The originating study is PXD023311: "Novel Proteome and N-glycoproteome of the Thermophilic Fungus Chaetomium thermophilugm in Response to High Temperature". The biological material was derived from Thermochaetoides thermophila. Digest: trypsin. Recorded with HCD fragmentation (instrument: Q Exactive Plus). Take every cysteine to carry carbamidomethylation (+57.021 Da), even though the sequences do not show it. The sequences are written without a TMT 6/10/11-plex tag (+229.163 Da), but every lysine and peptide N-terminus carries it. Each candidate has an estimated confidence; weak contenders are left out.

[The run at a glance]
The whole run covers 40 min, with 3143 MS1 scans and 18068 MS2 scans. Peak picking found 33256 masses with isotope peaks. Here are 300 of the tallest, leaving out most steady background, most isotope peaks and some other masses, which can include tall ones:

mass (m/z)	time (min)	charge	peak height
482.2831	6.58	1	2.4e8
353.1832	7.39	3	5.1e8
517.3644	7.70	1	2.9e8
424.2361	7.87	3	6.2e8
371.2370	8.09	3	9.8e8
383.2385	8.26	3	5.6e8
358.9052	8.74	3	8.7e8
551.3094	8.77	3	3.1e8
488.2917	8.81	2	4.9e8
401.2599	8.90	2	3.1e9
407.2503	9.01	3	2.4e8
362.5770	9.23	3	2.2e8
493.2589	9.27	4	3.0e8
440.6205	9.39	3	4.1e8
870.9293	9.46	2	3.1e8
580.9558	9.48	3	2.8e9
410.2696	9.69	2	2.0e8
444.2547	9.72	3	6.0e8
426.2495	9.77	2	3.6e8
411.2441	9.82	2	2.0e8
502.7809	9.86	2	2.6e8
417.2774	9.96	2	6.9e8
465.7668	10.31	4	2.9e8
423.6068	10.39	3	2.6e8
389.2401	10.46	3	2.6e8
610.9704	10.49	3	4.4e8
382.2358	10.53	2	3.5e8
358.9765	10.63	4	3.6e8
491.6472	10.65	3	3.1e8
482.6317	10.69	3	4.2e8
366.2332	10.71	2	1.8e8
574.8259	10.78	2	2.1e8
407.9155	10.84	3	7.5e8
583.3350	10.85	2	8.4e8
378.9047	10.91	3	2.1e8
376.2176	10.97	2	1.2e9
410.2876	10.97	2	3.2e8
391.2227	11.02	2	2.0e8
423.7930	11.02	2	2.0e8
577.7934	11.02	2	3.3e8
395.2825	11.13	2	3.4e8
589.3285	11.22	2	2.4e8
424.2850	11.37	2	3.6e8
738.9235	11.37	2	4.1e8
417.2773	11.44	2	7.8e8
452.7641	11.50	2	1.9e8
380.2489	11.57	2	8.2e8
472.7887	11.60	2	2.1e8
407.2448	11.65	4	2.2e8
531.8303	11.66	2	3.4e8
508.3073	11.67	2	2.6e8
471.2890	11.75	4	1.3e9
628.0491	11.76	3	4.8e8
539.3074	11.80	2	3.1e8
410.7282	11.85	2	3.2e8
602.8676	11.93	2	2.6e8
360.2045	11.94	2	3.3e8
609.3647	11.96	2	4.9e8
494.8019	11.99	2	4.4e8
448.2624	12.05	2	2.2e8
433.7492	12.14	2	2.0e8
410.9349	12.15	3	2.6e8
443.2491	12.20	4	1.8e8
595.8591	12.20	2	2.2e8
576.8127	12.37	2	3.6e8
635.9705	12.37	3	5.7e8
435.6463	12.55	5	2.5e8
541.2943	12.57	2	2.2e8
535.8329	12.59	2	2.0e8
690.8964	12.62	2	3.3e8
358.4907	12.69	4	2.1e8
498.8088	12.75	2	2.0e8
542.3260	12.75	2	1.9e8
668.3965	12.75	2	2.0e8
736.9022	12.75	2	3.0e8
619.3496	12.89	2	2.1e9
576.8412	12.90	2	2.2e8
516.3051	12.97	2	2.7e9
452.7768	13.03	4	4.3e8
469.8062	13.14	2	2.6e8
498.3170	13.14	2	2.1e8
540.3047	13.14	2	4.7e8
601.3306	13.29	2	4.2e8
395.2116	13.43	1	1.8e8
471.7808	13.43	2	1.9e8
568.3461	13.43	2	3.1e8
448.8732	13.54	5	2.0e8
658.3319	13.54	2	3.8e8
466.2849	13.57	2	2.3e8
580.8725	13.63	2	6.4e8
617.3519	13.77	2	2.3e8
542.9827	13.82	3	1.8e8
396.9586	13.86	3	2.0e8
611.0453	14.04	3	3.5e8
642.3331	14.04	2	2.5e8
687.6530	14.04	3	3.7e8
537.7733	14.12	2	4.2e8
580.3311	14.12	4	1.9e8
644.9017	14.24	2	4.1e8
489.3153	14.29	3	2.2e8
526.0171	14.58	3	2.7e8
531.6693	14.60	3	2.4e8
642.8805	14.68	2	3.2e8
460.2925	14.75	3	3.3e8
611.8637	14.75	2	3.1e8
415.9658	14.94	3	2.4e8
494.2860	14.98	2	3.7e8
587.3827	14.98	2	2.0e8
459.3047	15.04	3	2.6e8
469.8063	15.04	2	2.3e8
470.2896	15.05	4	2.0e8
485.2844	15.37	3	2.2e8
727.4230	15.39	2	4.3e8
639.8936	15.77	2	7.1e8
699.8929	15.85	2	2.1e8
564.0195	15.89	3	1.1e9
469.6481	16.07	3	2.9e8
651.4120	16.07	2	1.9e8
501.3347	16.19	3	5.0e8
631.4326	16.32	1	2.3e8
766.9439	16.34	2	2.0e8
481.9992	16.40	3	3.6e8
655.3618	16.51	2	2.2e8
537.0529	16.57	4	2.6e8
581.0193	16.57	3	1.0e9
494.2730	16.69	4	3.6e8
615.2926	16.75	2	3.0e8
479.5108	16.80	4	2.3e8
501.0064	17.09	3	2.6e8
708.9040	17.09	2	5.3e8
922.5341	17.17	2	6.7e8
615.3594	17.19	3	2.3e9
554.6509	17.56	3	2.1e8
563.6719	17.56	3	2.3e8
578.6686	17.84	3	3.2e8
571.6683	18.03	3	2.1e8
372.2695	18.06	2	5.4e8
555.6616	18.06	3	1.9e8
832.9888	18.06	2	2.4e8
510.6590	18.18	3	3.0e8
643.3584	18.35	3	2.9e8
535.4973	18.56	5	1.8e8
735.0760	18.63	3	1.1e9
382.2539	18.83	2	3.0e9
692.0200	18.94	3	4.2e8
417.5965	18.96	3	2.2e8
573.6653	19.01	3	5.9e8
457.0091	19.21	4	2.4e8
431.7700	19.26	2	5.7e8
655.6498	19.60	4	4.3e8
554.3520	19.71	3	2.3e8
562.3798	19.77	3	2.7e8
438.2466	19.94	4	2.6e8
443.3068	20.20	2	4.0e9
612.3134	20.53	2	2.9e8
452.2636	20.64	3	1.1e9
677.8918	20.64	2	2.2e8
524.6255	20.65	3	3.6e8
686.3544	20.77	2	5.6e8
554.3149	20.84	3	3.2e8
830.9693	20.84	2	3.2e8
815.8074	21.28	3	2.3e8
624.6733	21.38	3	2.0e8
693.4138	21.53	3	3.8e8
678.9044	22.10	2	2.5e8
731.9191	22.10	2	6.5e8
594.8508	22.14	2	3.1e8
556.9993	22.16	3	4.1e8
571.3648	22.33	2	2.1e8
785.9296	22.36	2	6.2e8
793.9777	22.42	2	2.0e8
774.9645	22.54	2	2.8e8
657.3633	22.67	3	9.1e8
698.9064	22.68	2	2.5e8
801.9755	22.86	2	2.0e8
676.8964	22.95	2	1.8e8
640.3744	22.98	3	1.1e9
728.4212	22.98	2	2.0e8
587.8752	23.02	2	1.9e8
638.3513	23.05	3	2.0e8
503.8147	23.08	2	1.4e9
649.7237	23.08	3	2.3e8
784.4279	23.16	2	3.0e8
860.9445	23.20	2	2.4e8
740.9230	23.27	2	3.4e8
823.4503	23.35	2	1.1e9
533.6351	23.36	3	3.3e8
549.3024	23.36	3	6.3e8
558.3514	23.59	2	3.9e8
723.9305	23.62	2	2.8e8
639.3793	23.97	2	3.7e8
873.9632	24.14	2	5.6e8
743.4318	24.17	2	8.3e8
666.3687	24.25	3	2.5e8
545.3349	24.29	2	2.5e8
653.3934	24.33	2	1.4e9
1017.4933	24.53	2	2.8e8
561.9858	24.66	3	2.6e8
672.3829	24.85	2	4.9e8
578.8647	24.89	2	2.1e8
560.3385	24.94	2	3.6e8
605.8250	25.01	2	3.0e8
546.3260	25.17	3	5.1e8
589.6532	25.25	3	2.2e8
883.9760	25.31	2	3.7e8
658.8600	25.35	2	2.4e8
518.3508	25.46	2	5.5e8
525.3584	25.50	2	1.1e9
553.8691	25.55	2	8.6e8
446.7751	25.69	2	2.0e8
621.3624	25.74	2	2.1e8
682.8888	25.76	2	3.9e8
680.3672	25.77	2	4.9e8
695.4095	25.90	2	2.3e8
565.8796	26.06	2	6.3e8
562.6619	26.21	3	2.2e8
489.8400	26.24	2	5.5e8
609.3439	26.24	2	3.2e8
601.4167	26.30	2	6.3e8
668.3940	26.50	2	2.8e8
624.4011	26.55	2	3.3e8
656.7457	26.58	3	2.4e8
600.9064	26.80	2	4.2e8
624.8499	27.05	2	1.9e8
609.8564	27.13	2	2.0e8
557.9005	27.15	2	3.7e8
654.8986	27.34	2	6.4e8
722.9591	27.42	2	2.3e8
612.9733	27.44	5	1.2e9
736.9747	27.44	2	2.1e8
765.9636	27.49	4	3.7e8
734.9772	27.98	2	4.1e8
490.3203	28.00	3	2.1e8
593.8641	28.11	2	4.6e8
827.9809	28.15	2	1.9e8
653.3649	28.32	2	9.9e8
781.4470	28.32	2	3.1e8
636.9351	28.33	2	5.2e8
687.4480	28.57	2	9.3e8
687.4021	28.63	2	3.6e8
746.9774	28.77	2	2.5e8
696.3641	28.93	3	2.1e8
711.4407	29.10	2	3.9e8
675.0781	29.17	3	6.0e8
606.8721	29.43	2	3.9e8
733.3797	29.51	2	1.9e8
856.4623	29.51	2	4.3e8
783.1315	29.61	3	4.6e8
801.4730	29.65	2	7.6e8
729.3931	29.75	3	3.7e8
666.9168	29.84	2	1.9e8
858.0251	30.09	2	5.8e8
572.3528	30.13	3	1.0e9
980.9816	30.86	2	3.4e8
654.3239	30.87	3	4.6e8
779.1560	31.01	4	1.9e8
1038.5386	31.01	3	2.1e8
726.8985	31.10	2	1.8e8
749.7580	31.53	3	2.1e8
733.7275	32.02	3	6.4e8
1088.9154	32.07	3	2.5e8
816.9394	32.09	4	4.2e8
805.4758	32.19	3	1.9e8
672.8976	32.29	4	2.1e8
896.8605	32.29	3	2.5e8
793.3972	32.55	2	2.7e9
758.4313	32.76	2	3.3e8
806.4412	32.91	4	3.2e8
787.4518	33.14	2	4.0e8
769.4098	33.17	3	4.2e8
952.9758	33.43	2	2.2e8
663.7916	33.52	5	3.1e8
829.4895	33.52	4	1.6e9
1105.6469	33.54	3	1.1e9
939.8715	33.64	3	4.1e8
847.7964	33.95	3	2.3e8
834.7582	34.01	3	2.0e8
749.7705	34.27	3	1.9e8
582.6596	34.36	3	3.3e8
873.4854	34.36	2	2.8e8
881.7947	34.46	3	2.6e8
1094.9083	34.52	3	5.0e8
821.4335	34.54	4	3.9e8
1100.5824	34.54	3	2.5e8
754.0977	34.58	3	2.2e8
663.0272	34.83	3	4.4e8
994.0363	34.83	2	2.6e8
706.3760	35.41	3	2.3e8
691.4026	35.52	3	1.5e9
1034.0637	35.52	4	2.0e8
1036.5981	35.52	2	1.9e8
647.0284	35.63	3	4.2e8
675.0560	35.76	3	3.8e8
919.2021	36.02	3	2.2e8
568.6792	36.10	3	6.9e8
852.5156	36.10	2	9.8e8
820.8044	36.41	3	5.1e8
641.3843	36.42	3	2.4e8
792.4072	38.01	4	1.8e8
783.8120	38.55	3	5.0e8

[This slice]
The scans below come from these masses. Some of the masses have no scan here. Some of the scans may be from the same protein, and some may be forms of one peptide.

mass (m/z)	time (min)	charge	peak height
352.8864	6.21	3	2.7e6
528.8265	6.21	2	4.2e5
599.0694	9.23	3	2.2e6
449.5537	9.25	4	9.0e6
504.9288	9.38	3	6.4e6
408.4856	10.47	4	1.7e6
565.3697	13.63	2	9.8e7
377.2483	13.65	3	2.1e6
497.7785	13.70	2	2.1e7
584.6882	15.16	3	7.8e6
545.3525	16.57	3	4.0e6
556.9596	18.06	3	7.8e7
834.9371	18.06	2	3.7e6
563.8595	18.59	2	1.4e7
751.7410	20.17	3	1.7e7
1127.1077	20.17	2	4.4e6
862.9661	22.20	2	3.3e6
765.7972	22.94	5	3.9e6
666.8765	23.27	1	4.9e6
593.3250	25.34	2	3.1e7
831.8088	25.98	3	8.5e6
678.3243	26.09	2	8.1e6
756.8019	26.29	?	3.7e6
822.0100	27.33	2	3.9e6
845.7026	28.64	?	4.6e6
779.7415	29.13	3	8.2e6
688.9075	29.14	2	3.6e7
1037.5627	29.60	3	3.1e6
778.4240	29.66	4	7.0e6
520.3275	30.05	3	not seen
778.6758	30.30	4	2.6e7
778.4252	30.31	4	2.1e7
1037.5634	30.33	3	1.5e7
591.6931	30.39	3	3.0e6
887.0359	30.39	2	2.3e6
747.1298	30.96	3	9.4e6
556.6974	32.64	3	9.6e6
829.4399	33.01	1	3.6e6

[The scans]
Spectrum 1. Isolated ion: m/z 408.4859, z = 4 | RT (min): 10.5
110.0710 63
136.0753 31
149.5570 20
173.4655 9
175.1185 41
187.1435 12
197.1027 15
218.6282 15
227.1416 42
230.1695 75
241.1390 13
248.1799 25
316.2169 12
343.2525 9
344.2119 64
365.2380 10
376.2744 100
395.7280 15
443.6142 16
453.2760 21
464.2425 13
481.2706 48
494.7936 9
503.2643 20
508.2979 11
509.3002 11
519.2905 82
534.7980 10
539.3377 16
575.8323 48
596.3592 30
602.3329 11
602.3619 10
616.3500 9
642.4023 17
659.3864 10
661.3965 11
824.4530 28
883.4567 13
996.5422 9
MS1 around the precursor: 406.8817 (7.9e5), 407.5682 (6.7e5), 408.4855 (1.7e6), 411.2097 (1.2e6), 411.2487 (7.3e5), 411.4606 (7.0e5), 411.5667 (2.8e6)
Interpreted peaks: y(1) 376.2744, y(2) 539.3377, y(3) 596.3592, y(5) 824.4530, y(7)++ 519.2905, y(8)++ 575.8323, b(1) 344.2119, b(2) 481.2706, b(2)++ 241.1390, b(2)-NH3 464.2425, b(5)-NH3++ 395.7280, a(1) 316.2169, a(2) 453.2760, imm. H 110.0710, imm. Y 136.0753, whole tag 230.1695
Peptide matches:
  NHLGRPMGYK	99%

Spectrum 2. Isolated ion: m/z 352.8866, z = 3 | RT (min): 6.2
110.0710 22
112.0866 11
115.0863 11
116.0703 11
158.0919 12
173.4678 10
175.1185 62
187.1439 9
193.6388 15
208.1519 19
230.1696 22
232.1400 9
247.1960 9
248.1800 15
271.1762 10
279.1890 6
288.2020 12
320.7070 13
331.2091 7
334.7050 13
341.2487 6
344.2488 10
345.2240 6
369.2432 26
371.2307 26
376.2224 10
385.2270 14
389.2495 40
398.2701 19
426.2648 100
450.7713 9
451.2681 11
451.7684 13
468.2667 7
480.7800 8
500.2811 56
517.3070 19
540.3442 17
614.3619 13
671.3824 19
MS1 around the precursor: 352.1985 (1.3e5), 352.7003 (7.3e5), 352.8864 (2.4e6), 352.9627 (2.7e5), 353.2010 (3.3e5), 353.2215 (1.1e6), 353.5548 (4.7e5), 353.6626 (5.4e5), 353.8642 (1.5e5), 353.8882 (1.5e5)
Interpreted peaks: y(1) 175.1185, y(2) 288.2020, y(3) 389.2495, y(4) 517.3070, y(5) 614.3619, y(6) 671.3824, b(1)++ 193.6388, b(3) 540.3442, b(4)++ 334.7050, b(5)++ 385.2270, y(1)-NH3 158.0919, y(2)-NH3 271.1762, y(4)-NH3 500.2811, b(2)-NH3 426.2648, b(5)-H2O++ 376.2224, imm. R-NH3 112.0866, whole tag 230.1696
Peptide matches:
  RGPQTIR	99%

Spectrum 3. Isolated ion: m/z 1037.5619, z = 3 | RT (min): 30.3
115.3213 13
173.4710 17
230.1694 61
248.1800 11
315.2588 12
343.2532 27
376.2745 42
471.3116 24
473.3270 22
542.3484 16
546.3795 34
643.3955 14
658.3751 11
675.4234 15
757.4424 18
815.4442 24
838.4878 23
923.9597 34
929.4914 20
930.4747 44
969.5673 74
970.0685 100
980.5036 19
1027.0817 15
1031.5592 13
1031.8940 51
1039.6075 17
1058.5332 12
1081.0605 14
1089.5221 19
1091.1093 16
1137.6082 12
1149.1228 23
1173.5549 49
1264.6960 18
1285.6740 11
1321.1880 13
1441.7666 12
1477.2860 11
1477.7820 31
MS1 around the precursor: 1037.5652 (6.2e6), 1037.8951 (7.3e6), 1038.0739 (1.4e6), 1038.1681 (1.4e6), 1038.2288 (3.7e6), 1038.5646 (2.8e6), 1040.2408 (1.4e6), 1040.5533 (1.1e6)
Interpreted peaks: y(1) 376.2745, y(3) 546.3795, y(4) 675.4234, y(5) 838.4878, y(13)++ 969.5673, y(14)++ 1027.0817, y(15)++ 1091.1093, b(1) 343.2532, b(2) 471.3116, b(3) 542.3484, b(4) 643.3955, b(6) 815.4442, b(7) 930.4747, b(8) 1058.5332, b(9) 1173.5549, b(13)++ 923.9597, b(14)++ 980.5036, a(1) 315.2588, p-H2O+++ 1031.5592, p-NH3+++ 1031.8940, whole tag 230.1694, y(13)++ M+1 970.0685
Peptide matches:
  LQATGDDQN[+0.9840]SNKDLISLYEGIK	98%

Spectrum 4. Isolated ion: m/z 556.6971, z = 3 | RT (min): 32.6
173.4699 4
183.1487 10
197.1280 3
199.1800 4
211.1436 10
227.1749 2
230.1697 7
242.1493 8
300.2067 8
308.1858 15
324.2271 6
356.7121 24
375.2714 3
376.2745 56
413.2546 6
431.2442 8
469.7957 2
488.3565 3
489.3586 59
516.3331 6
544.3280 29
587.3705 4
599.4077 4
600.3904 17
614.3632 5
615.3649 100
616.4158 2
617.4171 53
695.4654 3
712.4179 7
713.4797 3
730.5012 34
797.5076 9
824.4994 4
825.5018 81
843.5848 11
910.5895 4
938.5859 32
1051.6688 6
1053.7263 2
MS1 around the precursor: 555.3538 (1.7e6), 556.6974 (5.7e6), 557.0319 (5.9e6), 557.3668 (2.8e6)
Interpreted peaks: y(1) 376.2745, y(2) 489.3586, y(3) 617.4171, y(4) 730.5012, y(5) 843.5848, y(7) 1053.7263, b(2) 431.2442, b(3) 544.3280, b(4) 615.3649, b(5) 712.4179, b(6) 825.5018, b(7) 938.5859, b(8) 1051.6688, y(3)-H2O 599.4077, y(3)-NH3 600.3904, y(4)-NH3 713.4797, a(3) 516.3331, a(4) 587.3705, a(6) 797.5076, a(7) 910.5895, PI-CO internal 183.1487, II-CO internal 199.1800, PI internal 211.1436, II internal 227.1749, LQ internal 242.1493, PII internal 324.2271, whole tag 230.1697
Peptide matches:
  SNLAPIILQLK	99%

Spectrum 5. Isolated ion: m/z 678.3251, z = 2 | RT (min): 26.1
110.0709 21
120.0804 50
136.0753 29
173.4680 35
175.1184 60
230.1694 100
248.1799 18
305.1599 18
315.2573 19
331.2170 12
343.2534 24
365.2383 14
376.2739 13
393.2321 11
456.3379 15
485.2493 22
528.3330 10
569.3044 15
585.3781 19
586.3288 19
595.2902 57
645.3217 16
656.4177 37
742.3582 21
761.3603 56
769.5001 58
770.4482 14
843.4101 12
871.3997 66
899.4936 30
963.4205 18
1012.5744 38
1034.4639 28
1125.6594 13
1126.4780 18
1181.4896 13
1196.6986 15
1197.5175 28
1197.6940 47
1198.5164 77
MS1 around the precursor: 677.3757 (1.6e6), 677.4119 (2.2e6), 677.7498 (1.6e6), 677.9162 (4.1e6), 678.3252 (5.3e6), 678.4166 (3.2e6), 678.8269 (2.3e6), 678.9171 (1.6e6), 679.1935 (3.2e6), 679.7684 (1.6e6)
Interpreted peaks: y(1) 175.1184, y(3) 485.2493, y(5) 761.3603, y(7) 963.4205, b(1) 393.2321, b(3) 595.2902, b(4) 742.3582, b(5) 871.3997, b(6) 1034.4639, y(2)-NH3 305.1599, a(1) 365.2383, a(5) 843.4101, imm. F 120.0804, imm. Y 136.0753, whole tag 230.1694
Peptide matches:
  YSDFEYFR	99%
Likely co-fragmented peptide: LLEAIPQSVR, 2+, precursor 677.92. Ions: b(2) 456.3379, b(3) 585.3781, y(5) 586.3288, b(4) 656.4177, b(5) 769.5001, y(7) 770.4482, y(8) 899.4936, y(9) 1012.5744

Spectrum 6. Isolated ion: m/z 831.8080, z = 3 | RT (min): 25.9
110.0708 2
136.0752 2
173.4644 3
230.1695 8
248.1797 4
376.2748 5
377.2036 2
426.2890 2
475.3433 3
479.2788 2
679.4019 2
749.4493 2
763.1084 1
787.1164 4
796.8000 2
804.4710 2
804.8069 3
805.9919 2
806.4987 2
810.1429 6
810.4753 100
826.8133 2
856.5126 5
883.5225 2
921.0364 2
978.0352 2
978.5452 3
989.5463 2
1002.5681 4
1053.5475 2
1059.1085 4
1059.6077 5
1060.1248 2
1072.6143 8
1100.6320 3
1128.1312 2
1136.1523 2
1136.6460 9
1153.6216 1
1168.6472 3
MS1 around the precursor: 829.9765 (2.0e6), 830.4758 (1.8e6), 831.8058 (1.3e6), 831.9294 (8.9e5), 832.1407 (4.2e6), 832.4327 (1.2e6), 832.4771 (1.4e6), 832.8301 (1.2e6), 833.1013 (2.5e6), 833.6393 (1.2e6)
Interpreted peaks: y(1) 376.2748, y(2) 475.3433, y(8) 1072.6143, y(12)++ 749.4493, y(13)++ 805.9919, y(14)++ 856.5126, y(15)++ 921.0364, y(16)++ 1002.5681, y(17)++ 1059.1085, b(1) 377.2036, b(7) 1053.5475, y(7)-H2O++ 479.2788, b(2)-CH4SO 426.2890, b(7)-CH4SO 989.5463, p-CH4SO+++ 810.4753, imm. Y 136.0752, whole tag 230.1695, y(13)++ M+1 806.4987, y(17)++ M+1 1059.6077
Peptide matches:
  M[+15.9949]LYETIGIVRPGSLNEVK	99%

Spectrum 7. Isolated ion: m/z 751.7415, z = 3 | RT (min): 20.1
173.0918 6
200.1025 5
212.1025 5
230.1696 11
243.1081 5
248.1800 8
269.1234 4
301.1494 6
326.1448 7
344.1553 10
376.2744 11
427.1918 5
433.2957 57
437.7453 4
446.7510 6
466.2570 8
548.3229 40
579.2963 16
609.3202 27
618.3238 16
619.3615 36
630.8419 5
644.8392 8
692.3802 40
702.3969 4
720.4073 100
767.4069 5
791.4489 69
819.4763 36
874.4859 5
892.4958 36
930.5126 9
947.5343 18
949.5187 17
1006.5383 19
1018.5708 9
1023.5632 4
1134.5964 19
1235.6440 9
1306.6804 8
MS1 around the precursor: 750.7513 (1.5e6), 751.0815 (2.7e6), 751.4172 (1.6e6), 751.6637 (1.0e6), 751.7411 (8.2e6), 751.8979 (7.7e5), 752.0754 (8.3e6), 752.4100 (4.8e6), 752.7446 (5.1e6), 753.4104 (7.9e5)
Interpreted peaks: y(1) 376.2744, y(2) 433.2957, y(3) 548.3229, y(4) 619.3615, y(5) 720.4073, y(6) 819.4763, y(7) 947.5343, y(8) 1018.5708, b(3) 579.2963, b(4) 692.3802, b(5) 791.4489, b(6) 892.4958, b(7) 949.5187, b(8) 1006.5383, b(9) 1134.5964, b(10) 1235.6440, b(11) 1306.6804, y(5)-H2O 702.3969, y(7)-NH3 930.5126, b(6)-H2O 874.4859, TA internal 173.0918, AQ internal 200.1025, GGQ internal 243.1081, QTA internal 301.1494, TGGQ internal 344.1553, whole tag 230.1696
Peptide matches:
  GYEIVTGGQTAQVTADGK	99%

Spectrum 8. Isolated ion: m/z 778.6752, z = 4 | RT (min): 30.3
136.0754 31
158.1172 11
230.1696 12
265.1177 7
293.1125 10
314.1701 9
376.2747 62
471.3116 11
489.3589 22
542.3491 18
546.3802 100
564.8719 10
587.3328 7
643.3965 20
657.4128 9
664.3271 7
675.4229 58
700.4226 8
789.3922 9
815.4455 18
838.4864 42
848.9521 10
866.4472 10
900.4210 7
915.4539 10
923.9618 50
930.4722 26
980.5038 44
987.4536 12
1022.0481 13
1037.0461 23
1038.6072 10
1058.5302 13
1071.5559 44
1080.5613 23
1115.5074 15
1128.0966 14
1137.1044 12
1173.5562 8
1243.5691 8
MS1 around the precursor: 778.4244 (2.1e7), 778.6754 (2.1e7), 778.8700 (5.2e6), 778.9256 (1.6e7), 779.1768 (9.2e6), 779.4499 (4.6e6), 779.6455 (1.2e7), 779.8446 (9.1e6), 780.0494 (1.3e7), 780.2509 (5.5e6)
Interpreted peaks: y(1) 376.2747, y(2) 489.3589, y(3) 546.3802, y(4) 675.4229, y(5) 838.4864, y(7) 1038.6072, b(2) 471.3116, b(3) 542.3491, b(4) 643.3965, b(5) 700.4226, b(6) 815.4455, b(7) 930.4722, b(8) 1058.5302, b(9) 1173.5562, b(12)++ 866.4472, b(13)++ 923.9618, b(14)++ 980.5038, b(15)++ 1037.0461, b(16)++ 1080.5613, b(17)++ 1137.1044, y(4)-H2O 657.4128, b(10)-NH3 1243.5691, b(13)-NH3++ 915.4539, b(16)-H2O++ 1071.5559, b(17)-H2O++ 1128.0966, YE-CO internal 265.1177, YE internal 293.1125, NKD internal 587.3328, imm. Y 136.0754, whole tag 230.1696
Peptide matches:
  LQATGDDQN[+0.9840]SNKDLISLYEGIK at M+1	75%
  LQATGDDQNSN[+0.9840]KDLISLYEGIK at M+1	15%

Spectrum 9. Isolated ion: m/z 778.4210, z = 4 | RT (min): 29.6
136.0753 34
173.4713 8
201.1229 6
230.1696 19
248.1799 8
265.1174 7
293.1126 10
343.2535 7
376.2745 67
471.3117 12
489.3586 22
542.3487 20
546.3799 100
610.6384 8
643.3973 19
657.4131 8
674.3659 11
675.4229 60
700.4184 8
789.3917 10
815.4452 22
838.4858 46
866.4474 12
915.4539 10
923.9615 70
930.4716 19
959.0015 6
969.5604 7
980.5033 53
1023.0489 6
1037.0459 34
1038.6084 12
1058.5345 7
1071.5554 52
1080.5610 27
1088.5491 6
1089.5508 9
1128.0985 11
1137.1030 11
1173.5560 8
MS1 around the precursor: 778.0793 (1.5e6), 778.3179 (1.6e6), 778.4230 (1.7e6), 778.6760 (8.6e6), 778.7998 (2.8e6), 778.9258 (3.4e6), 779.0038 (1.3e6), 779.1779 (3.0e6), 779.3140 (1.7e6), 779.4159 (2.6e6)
Same neutral mass as scan 3, in a different charge state. The peaks in common include scan 3's b(9), b(13)++, b(14)++, y(1), y(3), y(4), y(5) and y(13)++.
Interpreted peaks: y(1) 376.2745, y(2) 489.3586, y(3) 546.3799, y(4) 675.4229, y(5) 838.4858, y(7) 1038.6084, y(13)++ 969.5604, b(1) 343.2535, b(2) 471.3117, b(3) 542.3487, b(4) 643.3973, b(5) 700.4184, b(6) 815.4452, b(7) 930.4716, b(8) 1058.5345, b(9) 1173.5560, b(12)++ 866.4474, b(13)++ 923.9615, b(14)++ 980.5033, b(15)++ 1037.0459, b(16)++ 1080.5610, b(17)++ 1137.1030, y(4)-H2O 657.4131, b(13)-NH3++ 915.4539, b(16)-H2O++ 1071.5554, b(17)-H2O++ 1128.0985, IS internal 201.1229, YE-CO internal 265.1174, YE internal 293.1126, N[+0.9840]SNK internal 674.3659, imm. Y 136.0753, whole tag 230.1696
Peptide matches:
  LQATGDDQN[+0.9840]SNKDLISLYEGIK	90%
  LQATGDDQNSN[+0.9840]KDLISLYEGIK	5%
The site of the modification is ambiguous.

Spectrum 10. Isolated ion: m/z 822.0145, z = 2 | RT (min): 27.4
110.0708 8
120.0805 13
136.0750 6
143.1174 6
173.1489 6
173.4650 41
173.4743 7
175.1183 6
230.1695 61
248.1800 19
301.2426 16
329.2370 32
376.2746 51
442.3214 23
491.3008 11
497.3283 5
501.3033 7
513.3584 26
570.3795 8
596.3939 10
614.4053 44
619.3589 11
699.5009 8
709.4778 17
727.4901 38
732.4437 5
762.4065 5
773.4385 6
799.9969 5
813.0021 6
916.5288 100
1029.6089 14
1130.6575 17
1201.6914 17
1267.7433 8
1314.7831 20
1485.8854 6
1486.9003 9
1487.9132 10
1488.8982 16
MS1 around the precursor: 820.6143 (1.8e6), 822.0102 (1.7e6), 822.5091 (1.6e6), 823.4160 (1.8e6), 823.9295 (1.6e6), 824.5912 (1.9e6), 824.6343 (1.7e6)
Interpreted peaks: y(1) 376.2746, y(2) 491.3008, y(3) 619.3589, y(4) 732.4437, y(6) 916.5288, y(7) 1029.6089, y(8) 1130.6575, y(9) 1201.6914, y(10) 1314.7831, b(1) 329.2370, b(2) 442.3214, b(3) 513.3584, b(4) 614.4053, b(5) 727.4901, b(10) 1267.7433, b(4)-H2O 596.3939, b(5)-H2O 709.4778, a(1) 301.2426, p-H2O++ 813.0021, whole tag 230.1695
Peptide matches:
  VLATIPSLQDK	90%

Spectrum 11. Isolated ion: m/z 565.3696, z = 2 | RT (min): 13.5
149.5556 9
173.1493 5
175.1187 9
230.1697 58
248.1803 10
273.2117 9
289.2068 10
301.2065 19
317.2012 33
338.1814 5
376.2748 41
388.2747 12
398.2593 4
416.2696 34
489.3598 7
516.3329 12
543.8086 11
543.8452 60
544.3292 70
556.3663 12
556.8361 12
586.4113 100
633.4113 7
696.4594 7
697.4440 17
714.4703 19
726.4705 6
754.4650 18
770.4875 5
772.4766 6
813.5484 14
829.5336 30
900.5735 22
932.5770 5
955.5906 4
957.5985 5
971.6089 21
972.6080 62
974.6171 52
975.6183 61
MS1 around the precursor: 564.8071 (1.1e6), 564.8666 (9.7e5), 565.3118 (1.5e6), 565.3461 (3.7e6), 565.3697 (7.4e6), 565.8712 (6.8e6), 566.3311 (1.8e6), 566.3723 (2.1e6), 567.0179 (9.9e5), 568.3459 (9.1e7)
Interpreted peaks: y(1) 376.2748, y(4) 633.4113, y(6) 829.5336, b(1) 301.2065, b(2) 398.2593, b(6) 754.4650, y(5)-H2O 714.4703, a(1) 273.2117, a(6) 726.4705, p-H2O++ 556.3663, whole tag 230.1697
Peptide matches:
  APVSAVK	95%

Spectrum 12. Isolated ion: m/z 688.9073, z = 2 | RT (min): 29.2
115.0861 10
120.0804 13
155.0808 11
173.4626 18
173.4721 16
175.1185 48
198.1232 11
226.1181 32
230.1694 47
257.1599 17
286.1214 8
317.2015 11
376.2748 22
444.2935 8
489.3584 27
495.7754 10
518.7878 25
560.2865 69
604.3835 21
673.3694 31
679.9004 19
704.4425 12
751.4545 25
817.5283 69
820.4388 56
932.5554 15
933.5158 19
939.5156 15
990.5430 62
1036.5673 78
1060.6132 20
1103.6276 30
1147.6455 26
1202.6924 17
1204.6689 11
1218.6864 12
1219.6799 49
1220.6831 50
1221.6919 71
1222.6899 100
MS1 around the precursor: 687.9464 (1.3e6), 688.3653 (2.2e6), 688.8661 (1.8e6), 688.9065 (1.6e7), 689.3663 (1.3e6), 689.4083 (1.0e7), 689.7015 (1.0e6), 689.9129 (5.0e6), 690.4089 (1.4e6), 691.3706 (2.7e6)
Interpreted peaks: y(1) 175.1185, y(4) 444.2935, y(6) 704.4425, y(7) 817.5283, y(8) 932.5554, y(9) 1060.6132, b(1) 317.2015, b(3) 560.2865, b(4) 673.3694, b(5) 820.4388, b(6) 933.5158, b(7) 990.5430, b(8) 1103.6276, b(9) 1202.6924, y(2)-NH3 257.1599, p-H2O++ 679.9004, imm. F 120.0804, whole tag 230.1694
Peptide matches:
  SQDIFIGLVR	99%

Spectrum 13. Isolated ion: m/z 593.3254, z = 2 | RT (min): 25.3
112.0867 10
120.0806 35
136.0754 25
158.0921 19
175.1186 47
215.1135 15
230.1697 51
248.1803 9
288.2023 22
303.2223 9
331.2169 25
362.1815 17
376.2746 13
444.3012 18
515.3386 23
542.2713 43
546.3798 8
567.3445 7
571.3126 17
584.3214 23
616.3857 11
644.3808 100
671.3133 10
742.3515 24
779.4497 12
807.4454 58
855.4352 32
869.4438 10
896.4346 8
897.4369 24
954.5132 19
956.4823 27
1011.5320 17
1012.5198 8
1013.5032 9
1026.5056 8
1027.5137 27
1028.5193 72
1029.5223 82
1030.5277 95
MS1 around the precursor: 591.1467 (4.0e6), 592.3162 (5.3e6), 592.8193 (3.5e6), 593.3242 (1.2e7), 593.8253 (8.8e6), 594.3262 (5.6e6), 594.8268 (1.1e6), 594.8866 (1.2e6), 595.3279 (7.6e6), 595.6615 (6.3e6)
Interpreted peaks: y(1) 175.1186, y(4) 542.2713, y(5) 671.3133, y(6) 742.3515, y(7) 855.4352, b(1) 331.2169, b(2) 444.3012, b(3) 515.3386, b(4) 644.3808, b(5) 807.4454, b(6) 954.5132, b(7) 1011.5320, y(1)-NH3 158.0921, y(2)-NH3 215.1135, y(3)-NH3 362.1815, a(1) 303.2223, a(4) 616.3857, a(5) 779.4497, p-H2O++ 584.3214, imm. R-NH3 112.0867, imm. F 120.0806, imm. Y 136.0754, whole tag 230.1697
Peptide matches:
  TLAEYFGR	99%

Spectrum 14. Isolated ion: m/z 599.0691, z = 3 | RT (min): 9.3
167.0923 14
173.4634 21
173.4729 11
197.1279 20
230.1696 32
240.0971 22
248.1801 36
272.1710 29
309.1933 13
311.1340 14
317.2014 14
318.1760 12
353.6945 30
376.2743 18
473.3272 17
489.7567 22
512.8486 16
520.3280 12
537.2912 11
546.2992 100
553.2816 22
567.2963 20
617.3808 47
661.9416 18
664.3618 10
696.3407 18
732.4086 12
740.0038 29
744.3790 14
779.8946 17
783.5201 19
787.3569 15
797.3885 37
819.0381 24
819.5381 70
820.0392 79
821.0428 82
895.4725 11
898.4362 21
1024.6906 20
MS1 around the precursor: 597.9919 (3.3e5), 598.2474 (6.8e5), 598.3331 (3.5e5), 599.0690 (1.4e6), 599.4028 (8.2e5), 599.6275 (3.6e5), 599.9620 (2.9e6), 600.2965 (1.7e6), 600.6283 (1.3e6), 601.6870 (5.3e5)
Interpreted peaks: y(1) 376.2743, y(2) 473.3272, y(5) 1024.6906, y(5)++ 512.8486, y(7)++ 740.0038, b(1) 317.2014, b(6)++ 661.9416, whole tag 230.1696
Peptide matches:
  SPKPPKPK	90%

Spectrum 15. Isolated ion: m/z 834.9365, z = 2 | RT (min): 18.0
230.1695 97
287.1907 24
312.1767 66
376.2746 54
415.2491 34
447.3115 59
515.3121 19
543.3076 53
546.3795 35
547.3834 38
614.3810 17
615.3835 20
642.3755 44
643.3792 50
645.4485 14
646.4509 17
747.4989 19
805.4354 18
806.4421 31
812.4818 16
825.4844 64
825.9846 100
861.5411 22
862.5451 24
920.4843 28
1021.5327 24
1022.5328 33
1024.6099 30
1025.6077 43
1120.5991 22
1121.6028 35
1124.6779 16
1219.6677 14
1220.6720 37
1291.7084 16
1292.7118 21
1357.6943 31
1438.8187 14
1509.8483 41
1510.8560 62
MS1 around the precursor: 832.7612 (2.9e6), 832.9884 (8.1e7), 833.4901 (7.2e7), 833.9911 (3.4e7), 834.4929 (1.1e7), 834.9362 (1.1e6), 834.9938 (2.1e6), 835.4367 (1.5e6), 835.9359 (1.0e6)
Interpreted peaks: y(2) 312.1767, b(1) 287.1907, b(11) 1357.6943, whole tag 230.1695
Peptide matches:
  GMGEVIQLQGDHR	60%

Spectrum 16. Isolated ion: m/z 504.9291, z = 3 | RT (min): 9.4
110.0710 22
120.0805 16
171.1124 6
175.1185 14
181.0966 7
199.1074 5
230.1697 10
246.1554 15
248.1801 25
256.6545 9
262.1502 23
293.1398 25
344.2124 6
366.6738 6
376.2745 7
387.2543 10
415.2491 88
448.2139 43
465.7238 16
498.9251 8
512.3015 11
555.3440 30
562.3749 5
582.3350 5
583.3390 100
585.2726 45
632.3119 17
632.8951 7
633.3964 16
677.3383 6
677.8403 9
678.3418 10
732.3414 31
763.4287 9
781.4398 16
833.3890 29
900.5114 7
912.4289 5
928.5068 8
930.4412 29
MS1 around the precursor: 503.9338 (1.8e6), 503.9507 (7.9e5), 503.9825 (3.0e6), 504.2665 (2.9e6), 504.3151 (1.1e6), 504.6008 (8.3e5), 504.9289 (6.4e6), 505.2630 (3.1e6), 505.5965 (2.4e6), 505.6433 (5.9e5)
Interpreted peaks: y(1) 175.1185, y(2) 262.1502, y(4) 448.2139, y(5) 585.2726, y(5)++ 293.1398, y(6) 732.3414, y(6)++ 366.6738, y(7) 833.3890, y(8) 930.4412, y(8)++ 465.7238, b(2) 344.2124, b(3) 415.2491, b(4) 512.3015, b(5) 583.3390, b(7) 781.4398, b(8) 928.5068, y(8)-H2O 912.4289, b(7)-H2O 763.4287, a(3) 387.2543, a(5) 555.3440, a(8) 900.5114, p-H2O+++ 498.9251, PT-CO internal 171.1124, PT-H2O internal 181.0966, PT internal 199.1074, imm. H 110.0710, imm. F 120.0805, whole tag 230.1697
Peptide matches:
  GGAPAPTFHGESR	99%

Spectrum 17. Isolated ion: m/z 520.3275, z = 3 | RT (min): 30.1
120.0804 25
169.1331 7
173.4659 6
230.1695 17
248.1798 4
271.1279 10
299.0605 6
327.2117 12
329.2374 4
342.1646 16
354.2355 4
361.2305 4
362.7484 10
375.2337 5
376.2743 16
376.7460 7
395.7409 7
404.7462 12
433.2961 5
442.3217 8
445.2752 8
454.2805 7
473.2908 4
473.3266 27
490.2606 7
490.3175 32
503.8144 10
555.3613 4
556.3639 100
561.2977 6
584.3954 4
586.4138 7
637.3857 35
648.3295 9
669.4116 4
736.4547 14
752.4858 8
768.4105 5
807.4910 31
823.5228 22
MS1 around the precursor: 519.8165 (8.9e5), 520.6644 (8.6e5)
Interpreted peaks: y(1) 376.2743, y(2) 490.3175, y(3) 637.3857, y(4) 736.4547, y(5) 807.4910, b(1) 329.2374, b(2) 442.3217, b(3) 556.3639, b(5) 752.4858, b(6) 823.5228, y(2)-NH3 473.2908, imm. F 120.0804, whole tag 230.1695
Peptide matches:
  VLNPVAVFNK	99%

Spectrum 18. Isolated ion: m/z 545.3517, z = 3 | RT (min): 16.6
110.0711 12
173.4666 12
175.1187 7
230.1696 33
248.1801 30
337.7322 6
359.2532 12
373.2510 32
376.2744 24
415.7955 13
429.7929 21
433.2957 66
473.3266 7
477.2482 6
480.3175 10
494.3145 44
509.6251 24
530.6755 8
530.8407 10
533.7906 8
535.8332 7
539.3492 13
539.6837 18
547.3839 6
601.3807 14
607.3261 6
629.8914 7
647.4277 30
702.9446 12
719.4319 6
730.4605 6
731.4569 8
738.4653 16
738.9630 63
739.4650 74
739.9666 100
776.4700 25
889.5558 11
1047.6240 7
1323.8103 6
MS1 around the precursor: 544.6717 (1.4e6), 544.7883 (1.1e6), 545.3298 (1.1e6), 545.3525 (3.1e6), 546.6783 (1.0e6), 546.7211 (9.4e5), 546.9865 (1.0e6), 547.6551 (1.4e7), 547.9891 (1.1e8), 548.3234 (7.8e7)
Interpreted peaks: y(1) 376.2744, y(2) 433.2957, y(4) 647.4277, y(5) 776.4700, y(6) 889.5558, y(8) 1047.6240, b(2)++ 337.7322, b(3)++ 373.2510, b(4)++ 429.7929, b(5)++ 494.3145, b(7)++ 601.3807, b(8)++ 629.8914, b(6)-H2O++ 535.8332, p-H2O+++ 539.3492, whole tag 230.1696, p-H2O+++ M+1 539.6837
Peptide matches:
  KSAIETIGK	99%

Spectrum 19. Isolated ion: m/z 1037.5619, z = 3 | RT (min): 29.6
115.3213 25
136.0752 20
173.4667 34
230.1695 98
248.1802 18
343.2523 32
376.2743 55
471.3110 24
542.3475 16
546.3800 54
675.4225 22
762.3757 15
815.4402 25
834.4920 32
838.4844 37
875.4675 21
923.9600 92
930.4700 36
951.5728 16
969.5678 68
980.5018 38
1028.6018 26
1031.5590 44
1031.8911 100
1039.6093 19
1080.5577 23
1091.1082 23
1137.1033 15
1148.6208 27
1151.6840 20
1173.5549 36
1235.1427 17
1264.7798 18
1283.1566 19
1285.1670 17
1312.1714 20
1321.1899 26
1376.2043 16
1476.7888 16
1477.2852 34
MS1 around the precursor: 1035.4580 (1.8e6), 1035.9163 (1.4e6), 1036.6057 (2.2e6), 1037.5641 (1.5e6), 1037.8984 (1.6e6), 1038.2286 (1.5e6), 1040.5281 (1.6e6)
Same precursor as scan 3. The peaks in common include scan 3's b(13)++, b(14)++, y(1), y(3), y(4), y(5), y(13)++ and y(15)++.
Interpreted peaks: y(1) 376.2743, y(3) 546.3800, y(4) 675.4225, y(5) 838.4844, y(6) 951.5728, y(8) 1151.6840, y(13)++ 969.5678, y(15)++ 1091.1082, y(16)++ 1148.6208, y(19)++ 1285.1670, b(1) 343.2523, b(2) 471.3110, b(3) 542.3475, b(6) 815.4402, b(7) 930.4700, b(9) 1173.5549, b(13)++ 923.9600, b(14)++ 980.5018, b(16)++ 1080.5577, b(17)++ 1137.1033, b(19)++ 1283.1566, y(20)-NH3++ 1312.1714, y(21)-NH3++ 1376.2043, p-H2O+++ 1031.5590, p-NH3+++ 1031.8911, imm. Y 136.0752, whole tag 230.1695
Peptide matches:
  LQATGDDQN[+0.9840]SNKDLISLYEGIK	95%

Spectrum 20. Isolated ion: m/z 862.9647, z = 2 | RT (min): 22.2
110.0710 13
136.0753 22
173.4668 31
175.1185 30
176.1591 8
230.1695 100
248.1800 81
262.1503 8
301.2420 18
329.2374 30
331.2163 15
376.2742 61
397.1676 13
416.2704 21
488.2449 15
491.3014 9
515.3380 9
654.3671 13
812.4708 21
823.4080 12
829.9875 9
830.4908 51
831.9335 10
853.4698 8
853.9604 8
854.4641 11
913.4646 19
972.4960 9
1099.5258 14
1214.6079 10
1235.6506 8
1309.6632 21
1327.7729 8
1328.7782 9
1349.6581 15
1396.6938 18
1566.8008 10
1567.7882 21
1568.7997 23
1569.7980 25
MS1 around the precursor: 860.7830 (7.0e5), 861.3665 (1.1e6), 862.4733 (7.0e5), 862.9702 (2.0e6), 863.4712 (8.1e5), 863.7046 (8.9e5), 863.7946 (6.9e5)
Interpreted peaks: y(1) 376.2742, y(2) 491.3014, y(3) 654.3671, y(5) 913.4646, y(7) 1099.5258, y(9) 1309.6632, y(10) 1396.6938, b(1) 329.2374, b(2) 416.2704, b(6) 812.4708, b(7) 972.4960, b(10) 1349.6581, a(1) 301.2420, p-H2O++ 853.9604, imm. Y 136.0753, whole tag 230.1695, p-H2O++ M+1 854.4641
Peptide matches:
  VSPIAN[+0.9840]CVYDK	98%

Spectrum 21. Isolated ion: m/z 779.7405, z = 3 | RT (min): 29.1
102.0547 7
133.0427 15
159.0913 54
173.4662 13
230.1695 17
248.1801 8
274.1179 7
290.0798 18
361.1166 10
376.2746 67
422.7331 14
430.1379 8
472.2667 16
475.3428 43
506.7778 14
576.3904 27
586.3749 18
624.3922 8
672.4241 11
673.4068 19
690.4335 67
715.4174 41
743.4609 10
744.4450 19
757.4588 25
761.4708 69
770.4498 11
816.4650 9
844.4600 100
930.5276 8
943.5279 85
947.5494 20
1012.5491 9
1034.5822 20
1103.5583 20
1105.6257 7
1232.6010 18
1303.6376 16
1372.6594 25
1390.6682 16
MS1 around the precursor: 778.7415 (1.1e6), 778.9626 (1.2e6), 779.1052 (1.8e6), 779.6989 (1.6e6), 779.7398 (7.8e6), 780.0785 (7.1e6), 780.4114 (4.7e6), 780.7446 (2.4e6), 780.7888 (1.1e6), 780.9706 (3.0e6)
Interpreted peaks: y(1) 376.2746, y(2) 475.3428, y(3) 576.3904, y(4) 690.4335, y(5) 761.4708, y(6) 947.5494, y(7) 1034.5822, y(8) 1105.6257, b(4) 586.3749, b(5) 715.4174, b(6) 844.4600, b(7) 943.5279, b(8) 1103.5583, b(9) 1232.6010, b(10) 1303.6376, b(11) 1390.6682, y(4)-H2O 672.4241, y(4)-NH3 673.4068, y(5)-H2O 743.4609, y(5)-NH3 744.4450, y(6)-NH3 930.5276, b(11)-H2O 1372.6594, a(6) 816.4650, SW internal 274.1179, CE internal 290.0798, CEA internal 361.1166, imm. E 102.0547, imm. C(cam) 133.0427, imm. W 159.0913, whole tag 230.1695
Peptide matches:
  GVSLEEVCEASWANTVK	99%

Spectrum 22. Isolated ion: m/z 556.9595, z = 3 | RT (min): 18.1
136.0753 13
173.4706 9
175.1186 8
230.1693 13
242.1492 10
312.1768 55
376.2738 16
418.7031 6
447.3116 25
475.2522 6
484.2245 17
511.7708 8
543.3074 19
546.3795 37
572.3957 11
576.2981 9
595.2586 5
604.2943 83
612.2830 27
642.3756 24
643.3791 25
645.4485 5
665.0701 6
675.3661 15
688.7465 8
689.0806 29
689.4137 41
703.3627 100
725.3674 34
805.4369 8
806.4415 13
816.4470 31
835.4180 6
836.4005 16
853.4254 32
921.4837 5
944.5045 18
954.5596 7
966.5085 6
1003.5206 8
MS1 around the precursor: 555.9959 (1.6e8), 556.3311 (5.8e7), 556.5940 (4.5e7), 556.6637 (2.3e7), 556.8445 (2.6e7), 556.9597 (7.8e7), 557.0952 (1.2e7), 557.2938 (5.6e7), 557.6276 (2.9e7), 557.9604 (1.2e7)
Interpreted peaks: y(1) 175.1186, y(2) 312.1768, y(4) 484.2245, y(5) 612.2830, y(6) 725.3674, y(7) 853.4254, y(8) 966.5085, b(3) 475.2522, b(4) 604.2943, b(5) 703.3627, b(6) 816.4470, b(7) 944.5045, y(5)-NH3 595.2586, y(7)-H2O 835.4180, y(7)-NH3 836.4005, y(7)-NH3++ 418.7031, a(4) 576.2981, a(5) 675.3661, IQ internal 242.1492, whole tag 230.1693
Peptide matches:
  GMGEVIQLQGDHR	99%
Likely co-fragmented peptide: GQQVYNTVVAK, 3+, precursor 555.66. Ions: y(1) 376.2738, y(2) 447.3116, b(3) 543.3074, y(3) 546.3795, b(4) 642.3756, y(4) 645.4485, b(5) 805.4369

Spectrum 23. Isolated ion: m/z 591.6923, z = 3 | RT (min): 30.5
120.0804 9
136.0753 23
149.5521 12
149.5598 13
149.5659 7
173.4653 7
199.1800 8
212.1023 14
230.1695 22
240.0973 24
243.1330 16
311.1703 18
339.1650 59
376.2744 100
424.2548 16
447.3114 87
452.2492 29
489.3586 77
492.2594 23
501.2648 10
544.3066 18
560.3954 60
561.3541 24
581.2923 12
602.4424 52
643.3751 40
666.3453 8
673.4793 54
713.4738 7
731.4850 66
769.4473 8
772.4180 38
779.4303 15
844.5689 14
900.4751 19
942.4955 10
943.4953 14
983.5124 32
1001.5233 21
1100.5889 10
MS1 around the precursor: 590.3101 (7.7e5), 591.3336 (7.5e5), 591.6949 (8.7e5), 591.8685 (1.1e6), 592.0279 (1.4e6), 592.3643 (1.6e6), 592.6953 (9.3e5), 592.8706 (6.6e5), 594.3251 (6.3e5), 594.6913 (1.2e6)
Interpreted peaks: y(1) 376.2744, y(2) 447.3114, y(3) 560.3954, y(4) 673.4793, b(2) 544.3066, b(3) 643.3751, b(4) 772.4180, b(5) 900.4751, b(6) 1001.5233, b(7) 1100.5889, b(6)-H2O 983.5124, whole tag 230.1695
Peptide matches:
  QWVEQTVLLAK	99%
Likely co-fragmented peptide: LYCIYVAVGQK, 3+, precursor 591.34. Ions: y(3) 561.3541, b(3) 666.3453, b(4) 779.4303, b(5) 942.4955

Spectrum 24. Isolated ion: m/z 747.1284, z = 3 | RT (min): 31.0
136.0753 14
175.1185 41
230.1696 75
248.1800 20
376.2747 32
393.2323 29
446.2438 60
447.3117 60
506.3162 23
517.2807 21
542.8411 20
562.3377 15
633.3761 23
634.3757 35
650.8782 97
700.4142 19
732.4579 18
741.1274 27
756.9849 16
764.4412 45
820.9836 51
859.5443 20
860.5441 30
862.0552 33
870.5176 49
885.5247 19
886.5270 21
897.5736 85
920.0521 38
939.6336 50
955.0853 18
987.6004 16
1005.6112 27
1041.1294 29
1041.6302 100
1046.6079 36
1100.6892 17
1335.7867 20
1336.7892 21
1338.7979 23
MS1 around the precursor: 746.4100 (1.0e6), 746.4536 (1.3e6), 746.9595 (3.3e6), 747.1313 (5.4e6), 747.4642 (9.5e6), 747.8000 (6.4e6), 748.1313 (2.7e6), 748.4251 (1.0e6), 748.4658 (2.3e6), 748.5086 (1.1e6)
Interpreted peaks: y(1) 175.1185, y(8) 939.6336, y(11)++ 756.9849, y(13)++ 862.0552, y(14)++ 897.5736, y(15)++ 955.0853, b(2) 446.2438, b(3) 517.2807, b(6)++ 542.8411, b(8)++ 650.8782, b(9)++ 700.4142, b(10)++ 764.4412, b(11)++ 820.9836, b(12)++ 870.5176, b(13)++ 920.0521, p-H2O+++ 741.1274, whole tag 230.1696
Peptide matches:
  TDAPIKTDVQLVVLLR	99%

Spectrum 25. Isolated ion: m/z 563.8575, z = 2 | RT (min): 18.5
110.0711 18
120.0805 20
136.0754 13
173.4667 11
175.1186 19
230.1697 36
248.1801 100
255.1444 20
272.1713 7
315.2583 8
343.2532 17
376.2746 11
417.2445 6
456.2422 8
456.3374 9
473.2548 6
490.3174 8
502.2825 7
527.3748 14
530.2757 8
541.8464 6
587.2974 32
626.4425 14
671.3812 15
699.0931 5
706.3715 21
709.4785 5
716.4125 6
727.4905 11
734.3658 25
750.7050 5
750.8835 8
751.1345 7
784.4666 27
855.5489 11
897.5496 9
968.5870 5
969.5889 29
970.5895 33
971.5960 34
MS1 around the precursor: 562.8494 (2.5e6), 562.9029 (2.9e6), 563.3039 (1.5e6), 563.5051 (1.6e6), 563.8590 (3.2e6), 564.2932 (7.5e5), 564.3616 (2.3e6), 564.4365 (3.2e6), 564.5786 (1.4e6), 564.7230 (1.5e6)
Interpreted peaks: y(1) 175.1186, y(2) 272.1713, y(6) 671.3812, y(7) 784.4666, b(1) 343.2532, b(2) 456.3374, b(3) 527.3748, b(4) 626.4425, b(5) 727.4905, b(6) 855.5489, y(2)-NH3 255.1444, b(5)-H2O 709.4785, a(1) 315.2583, whole tag 230.1697
Peptide matches:
  LIAVTQPR	99%

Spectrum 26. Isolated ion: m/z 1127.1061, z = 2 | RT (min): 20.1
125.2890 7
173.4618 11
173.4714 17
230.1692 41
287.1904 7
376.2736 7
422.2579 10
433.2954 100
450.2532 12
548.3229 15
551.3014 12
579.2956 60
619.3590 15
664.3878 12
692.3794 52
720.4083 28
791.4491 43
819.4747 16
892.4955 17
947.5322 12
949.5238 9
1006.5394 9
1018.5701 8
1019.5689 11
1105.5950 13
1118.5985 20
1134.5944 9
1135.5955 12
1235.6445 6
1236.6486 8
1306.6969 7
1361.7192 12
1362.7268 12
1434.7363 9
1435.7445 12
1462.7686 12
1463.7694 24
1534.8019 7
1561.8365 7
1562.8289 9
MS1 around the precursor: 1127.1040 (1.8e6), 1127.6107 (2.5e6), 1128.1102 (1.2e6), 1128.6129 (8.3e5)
Same neutral mass as scan 7, at another charge and at about the same time. The peaks in common include that scan's y(1), y(2), y(3), y(4), y(5), y(6), y(7) and y(8).
Interpreted peaks: y(1) 376.2736, y(2) 433.2954, y(3) 548.3229, y(4) 619.3590, y(5) 720.4083, y(6) 819.4747, y(7) 947.5322, y(8) 1018.5701, y(12) 1361.7192, y(13) 1462.7686, y(14) 1561.8365, b(1) 287.1904, b(2) 450.2532, b(3) 579.2956, b(4) 692.3794, b(5) 791.4491, b(6) 892.4955, b(7) 949.5238, b(8) 1006.5394, b(9) 1134.5944, b(10) 1235.6445, b(12) 1434.7363, a(2) 422.2579, a(3) 551.3014, a(4) 664.3878, p-NH3++ 1118.5985, whole tag 230.1692, b(9) M+1 1135.5955, b(10) M+1 1236.6486, y(12) M+1 1362.7268, b(12) M+1 1435.7445, y(14) M+1 1562.8289
Peptide matches:
  GYEIVTGGQTAQVTADGK	99%

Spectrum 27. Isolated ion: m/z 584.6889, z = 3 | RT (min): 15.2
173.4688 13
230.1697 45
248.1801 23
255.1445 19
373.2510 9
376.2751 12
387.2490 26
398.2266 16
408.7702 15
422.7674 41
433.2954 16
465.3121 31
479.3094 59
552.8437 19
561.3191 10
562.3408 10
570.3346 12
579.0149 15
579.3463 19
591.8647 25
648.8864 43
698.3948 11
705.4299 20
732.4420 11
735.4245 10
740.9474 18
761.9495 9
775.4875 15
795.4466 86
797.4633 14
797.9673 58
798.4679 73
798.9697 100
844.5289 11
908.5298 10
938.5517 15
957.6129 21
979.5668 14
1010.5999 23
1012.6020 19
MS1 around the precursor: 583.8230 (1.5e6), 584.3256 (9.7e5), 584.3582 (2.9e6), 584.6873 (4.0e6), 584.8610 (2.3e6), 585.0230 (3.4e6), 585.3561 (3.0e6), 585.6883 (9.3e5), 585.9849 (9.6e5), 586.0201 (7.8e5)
Interpreted peaks: y(5) 570.3346, y(6) 698.3948, y(7) 795.4466, y(7)++ 398.2266, y(8) 908.5298, y(9) 979.5668, b(3)++ 387.2490, b(4) 844.5289, b(4)++ 422.7674, b(5) 957.6129, b(5)++ 479.3094, b(7)++ 591.8647, b(8)++ 648.8864, b(9)++ 705.4299, b(10)++ 740.9474, y(2)-NH3 255.1445, p-NH3+++ 579.0149, whole tag 230.1697, p-NH3+++ M+1 579.3463
Peptide matches:
  KGEALPQNLAPR	99%

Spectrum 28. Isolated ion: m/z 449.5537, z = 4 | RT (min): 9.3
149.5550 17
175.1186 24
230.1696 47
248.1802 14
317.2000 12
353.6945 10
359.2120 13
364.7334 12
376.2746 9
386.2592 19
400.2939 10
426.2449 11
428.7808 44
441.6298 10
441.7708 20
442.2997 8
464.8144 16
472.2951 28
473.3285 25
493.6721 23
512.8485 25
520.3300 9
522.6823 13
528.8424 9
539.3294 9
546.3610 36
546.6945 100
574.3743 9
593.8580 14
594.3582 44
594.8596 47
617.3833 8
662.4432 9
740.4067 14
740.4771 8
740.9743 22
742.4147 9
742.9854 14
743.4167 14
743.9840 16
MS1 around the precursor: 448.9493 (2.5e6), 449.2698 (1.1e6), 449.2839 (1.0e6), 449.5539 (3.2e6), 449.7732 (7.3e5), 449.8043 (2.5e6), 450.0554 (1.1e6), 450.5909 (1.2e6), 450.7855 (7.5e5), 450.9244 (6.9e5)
Same neutral mass as scan 14, at another charge and at about the same time. Recurring here: that scan's b(1), y(1), y(2) and y(5)++.
Interpreted peaks: y(1) 376.2746, y(2) 473.3285, y(5)++ 512.8485, y(7)+++ 493.6721, b(1) 317.2000, b(3)++ 386.2592, b(6)+++ 441.6298, whole tag 230.1696
Peptide matches:
  SPKPPKPK	95%

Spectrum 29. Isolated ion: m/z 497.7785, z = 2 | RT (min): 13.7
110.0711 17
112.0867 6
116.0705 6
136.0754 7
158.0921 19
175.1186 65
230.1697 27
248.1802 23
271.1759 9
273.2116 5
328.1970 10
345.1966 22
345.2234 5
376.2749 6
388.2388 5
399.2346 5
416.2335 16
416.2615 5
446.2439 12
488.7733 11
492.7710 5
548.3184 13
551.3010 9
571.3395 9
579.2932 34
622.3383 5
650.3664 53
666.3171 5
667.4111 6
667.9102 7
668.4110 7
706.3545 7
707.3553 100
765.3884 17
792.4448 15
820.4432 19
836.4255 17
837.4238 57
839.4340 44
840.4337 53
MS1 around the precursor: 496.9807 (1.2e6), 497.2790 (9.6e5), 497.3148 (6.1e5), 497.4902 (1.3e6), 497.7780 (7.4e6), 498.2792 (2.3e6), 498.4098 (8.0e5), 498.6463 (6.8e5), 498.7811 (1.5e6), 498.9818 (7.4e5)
Interpreted peaks: y(1) 175.1186, y(3) 345.2234, y(4) 416.2615, y(6) 650.3664, b(1) 345.1966, b(2) 416.2335, b(3) 579.2932, b(5) 707.3553, b(6) 820.4432, y(1)-NH3 158.0921, y(2)-NH3 271.1759, y(3)-NH3 328.1970, y(4)-NH3 399.2346, a(2) 388.2388, a(3) 551.3010, a(6) 792.4448, p-H2O++ 488.7733, imm. R-NH3 112.0867, imm. Y 136.0754, whole tag 230.1697
Peptide matches:
  DAYAGLR	99%

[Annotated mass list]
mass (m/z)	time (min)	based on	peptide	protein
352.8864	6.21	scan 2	RGPQTIR	3'(2'),5'-bisphosphate nucleotidase (G0S319)
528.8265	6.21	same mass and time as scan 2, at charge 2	RGPQTIR	3'(2'),5'-bisphosphate nucleotidase (G0S319)
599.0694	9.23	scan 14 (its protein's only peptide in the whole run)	SPKPPKPK	Putative mitochondrial fusion protein (G0S5P5) (rests on one peptide)
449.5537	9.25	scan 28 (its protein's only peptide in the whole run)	SPKPPKPK	Putative mitochondrial fusion protein (G0S5P5) (rests on one peptide)
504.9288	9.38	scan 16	GGAPAPTFHGESR	Lethal giant larvae (Lgl)-like C-terminal domain-containing protein (G0S2D5)
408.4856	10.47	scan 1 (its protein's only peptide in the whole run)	NHLGRPMGYK	Peptidyl-prolyl cis-trans isomerase (G0SCS0) (rests on one peptide)
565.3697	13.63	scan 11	APVSAVK	Lethal giant larvae (Lgl)-like C-terminal domain-containing protein (G0S2D5)
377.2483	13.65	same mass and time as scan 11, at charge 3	APVSAVK	Lethal giant larvae (Lgl)-like C-terminal domain-containing protein (G0S2D5)
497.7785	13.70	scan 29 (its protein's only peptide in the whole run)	DAYAGLR	Protein YIP (G0S8H8) (rests on one peptide)
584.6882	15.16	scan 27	KGEALPQNLAPR	Serine/threonine-protein kinase TOR (G0S9M0)
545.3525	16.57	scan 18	KSAIETIGK	Serine/threonine-protein kinase TOR (G0S9M0)
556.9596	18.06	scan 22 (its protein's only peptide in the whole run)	GMGEVIQLQGDHR	SUI1 domain-containing protein (G0S115) (rests on one peptide)
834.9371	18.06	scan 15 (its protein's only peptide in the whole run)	GMGEVIQLQGDHR (uncertain)	SUI1 domain-containing protein (G0S115), if the peptide is right (rests on one peptide)
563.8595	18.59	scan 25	LIAVTQPR	RNA helicase (G0RZD6)
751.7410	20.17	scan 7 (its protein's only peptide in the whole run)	GYEIVTGGQTAQVTADGK	aldehyde dehydrogenase (NAD(+)) (G0RZ29) (rests on one peptide)
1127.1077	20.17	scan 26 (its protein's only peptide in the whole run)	GYEIVTGGQTAQVTADGK	aldehyde dehydrogenase (NAD(+)) (G0RZ29) (rests on one peptide)
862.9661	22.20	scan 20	VSPIAN[+0.9840]CVYDK	AIM41
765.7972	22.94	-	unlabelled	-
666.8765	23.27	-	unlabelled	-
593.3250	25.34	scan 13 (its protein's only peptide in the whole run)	TLAEYFGR	Small ribosomal subunit protein uS9m (G0SGX1) (rests on one peptide)
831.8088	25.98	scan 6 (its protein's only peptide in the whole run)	M[+15.9949]LYETIGIVRPGSLNEVK	Small ribosomal subunit protein bS6m (G0SFU9) (rests on one peptide)
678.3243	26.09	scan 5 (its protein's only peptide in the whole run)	YSDFEYFR	Sorting nexin-3 (G0S0X3) (rests on one peptide)
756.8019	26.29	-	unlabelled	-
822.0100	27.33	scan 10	VLATIPSLQDK	3'(2'),5'-bisphosphate nucleotidase (G0S319)
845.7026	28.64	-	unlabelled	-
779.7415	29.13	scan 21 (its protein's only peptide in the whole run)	GVSLEEVCEASWANTVK	Endodeoxyribonuclease-like protein (G0RYK9) (rests on one peptide)
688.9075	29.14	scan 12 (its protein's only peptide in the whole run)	SQDIFIGLVR	non-specific serine/threonine protein kinase (G0S6P6) (rests on one peptide)
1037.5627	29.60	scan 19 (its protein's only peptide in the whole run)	LQATGDDQN[+0.9840]SNKDLISLYEGIK	GrpE protein homolog (G0S257) (rests on one peptide)
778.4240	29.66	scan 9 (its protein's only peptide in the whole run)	LQATGDDQN[+0.9840]SNKDLISLYEGIK (site uncertain)	GrpE protein homolog (G0S257) (rests on one peptide)
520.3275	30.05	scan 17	VLNPVAVFNK	CTHT_0029840
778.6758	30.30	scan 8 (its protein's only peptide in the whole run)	LQATGDDQN[+0.9840]SNKDLISLYEGIK at M+1 (uncertain)	GrpE protein homolog (G0S257) (rests on one peptide)
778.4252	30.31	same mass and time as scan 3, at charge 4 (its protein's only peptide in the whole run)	LQATGDDQN[+0.9840]SNKDLISLYEGIK	GrpE protein homolog (G0S257) (rests on one peptide)
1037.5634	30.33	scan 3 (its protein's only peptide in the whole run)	LQATGDDQN[+0.9840]SNKDLISLYEGIK	GrpE protein homolog (G0S257) (rests on one peptide)
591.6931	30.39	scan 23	QWVEQTVLLAK	Serine/threonine-protein kinase TOR (G0S9M0)
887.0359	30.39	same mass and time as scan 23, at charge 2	QWVEQTVLLAK	Serine/threonine-protein kinase TOR (G0S9M0)
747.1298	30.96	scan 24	TDAPIKTDVQLVVLLR	AIM41
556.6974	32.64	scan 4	SNLAPIILQLK	RNA helicase (G0RZD6)
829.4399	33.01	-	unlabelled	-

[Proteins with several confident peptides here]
- Scans 2 and 10: 2 peptides of 3'(2'),5'-bisphosphate nucleotidase (CTHT_0019330, G0S319, Chaetomium thermophilum). These scans cover residues 34-44 and 168-174 of its 441 residues.
- Scans 4 and 25: 2 peptides of RNA helicase (CTHT_0002590, G0RZD6, Chaetomium thermophilum). These scans cover residues 69-76 and 397-407 of its 672 residues.
- Scans 11 and 16: 2 peptides of Lethal giant larvae (Lgl)-like C-terminal domain-containing protein (CTHT_0016850, G0S2D5, Chaetomium thermophilum). These scans cover residues 485-497 and 636-642 of its 1065 residues.
- Scans 18, 23 and 27: 3 peptides of Serine/threonine-protein kinase TOR (CTHT_0046380, G0S9M0, Chaetomium thermophilum). These scans cover residues 1008-1016, 1094-1105 and 1660-1670 of its 2440 residues.
- Scans 20 and 24: 2 peptides of Altered inheritance of mitochondria protein 41 (AIM41, G0S860, Chaetomium thermophilum). These scans cover residues 84-99 and 182-192 of its 347 residues.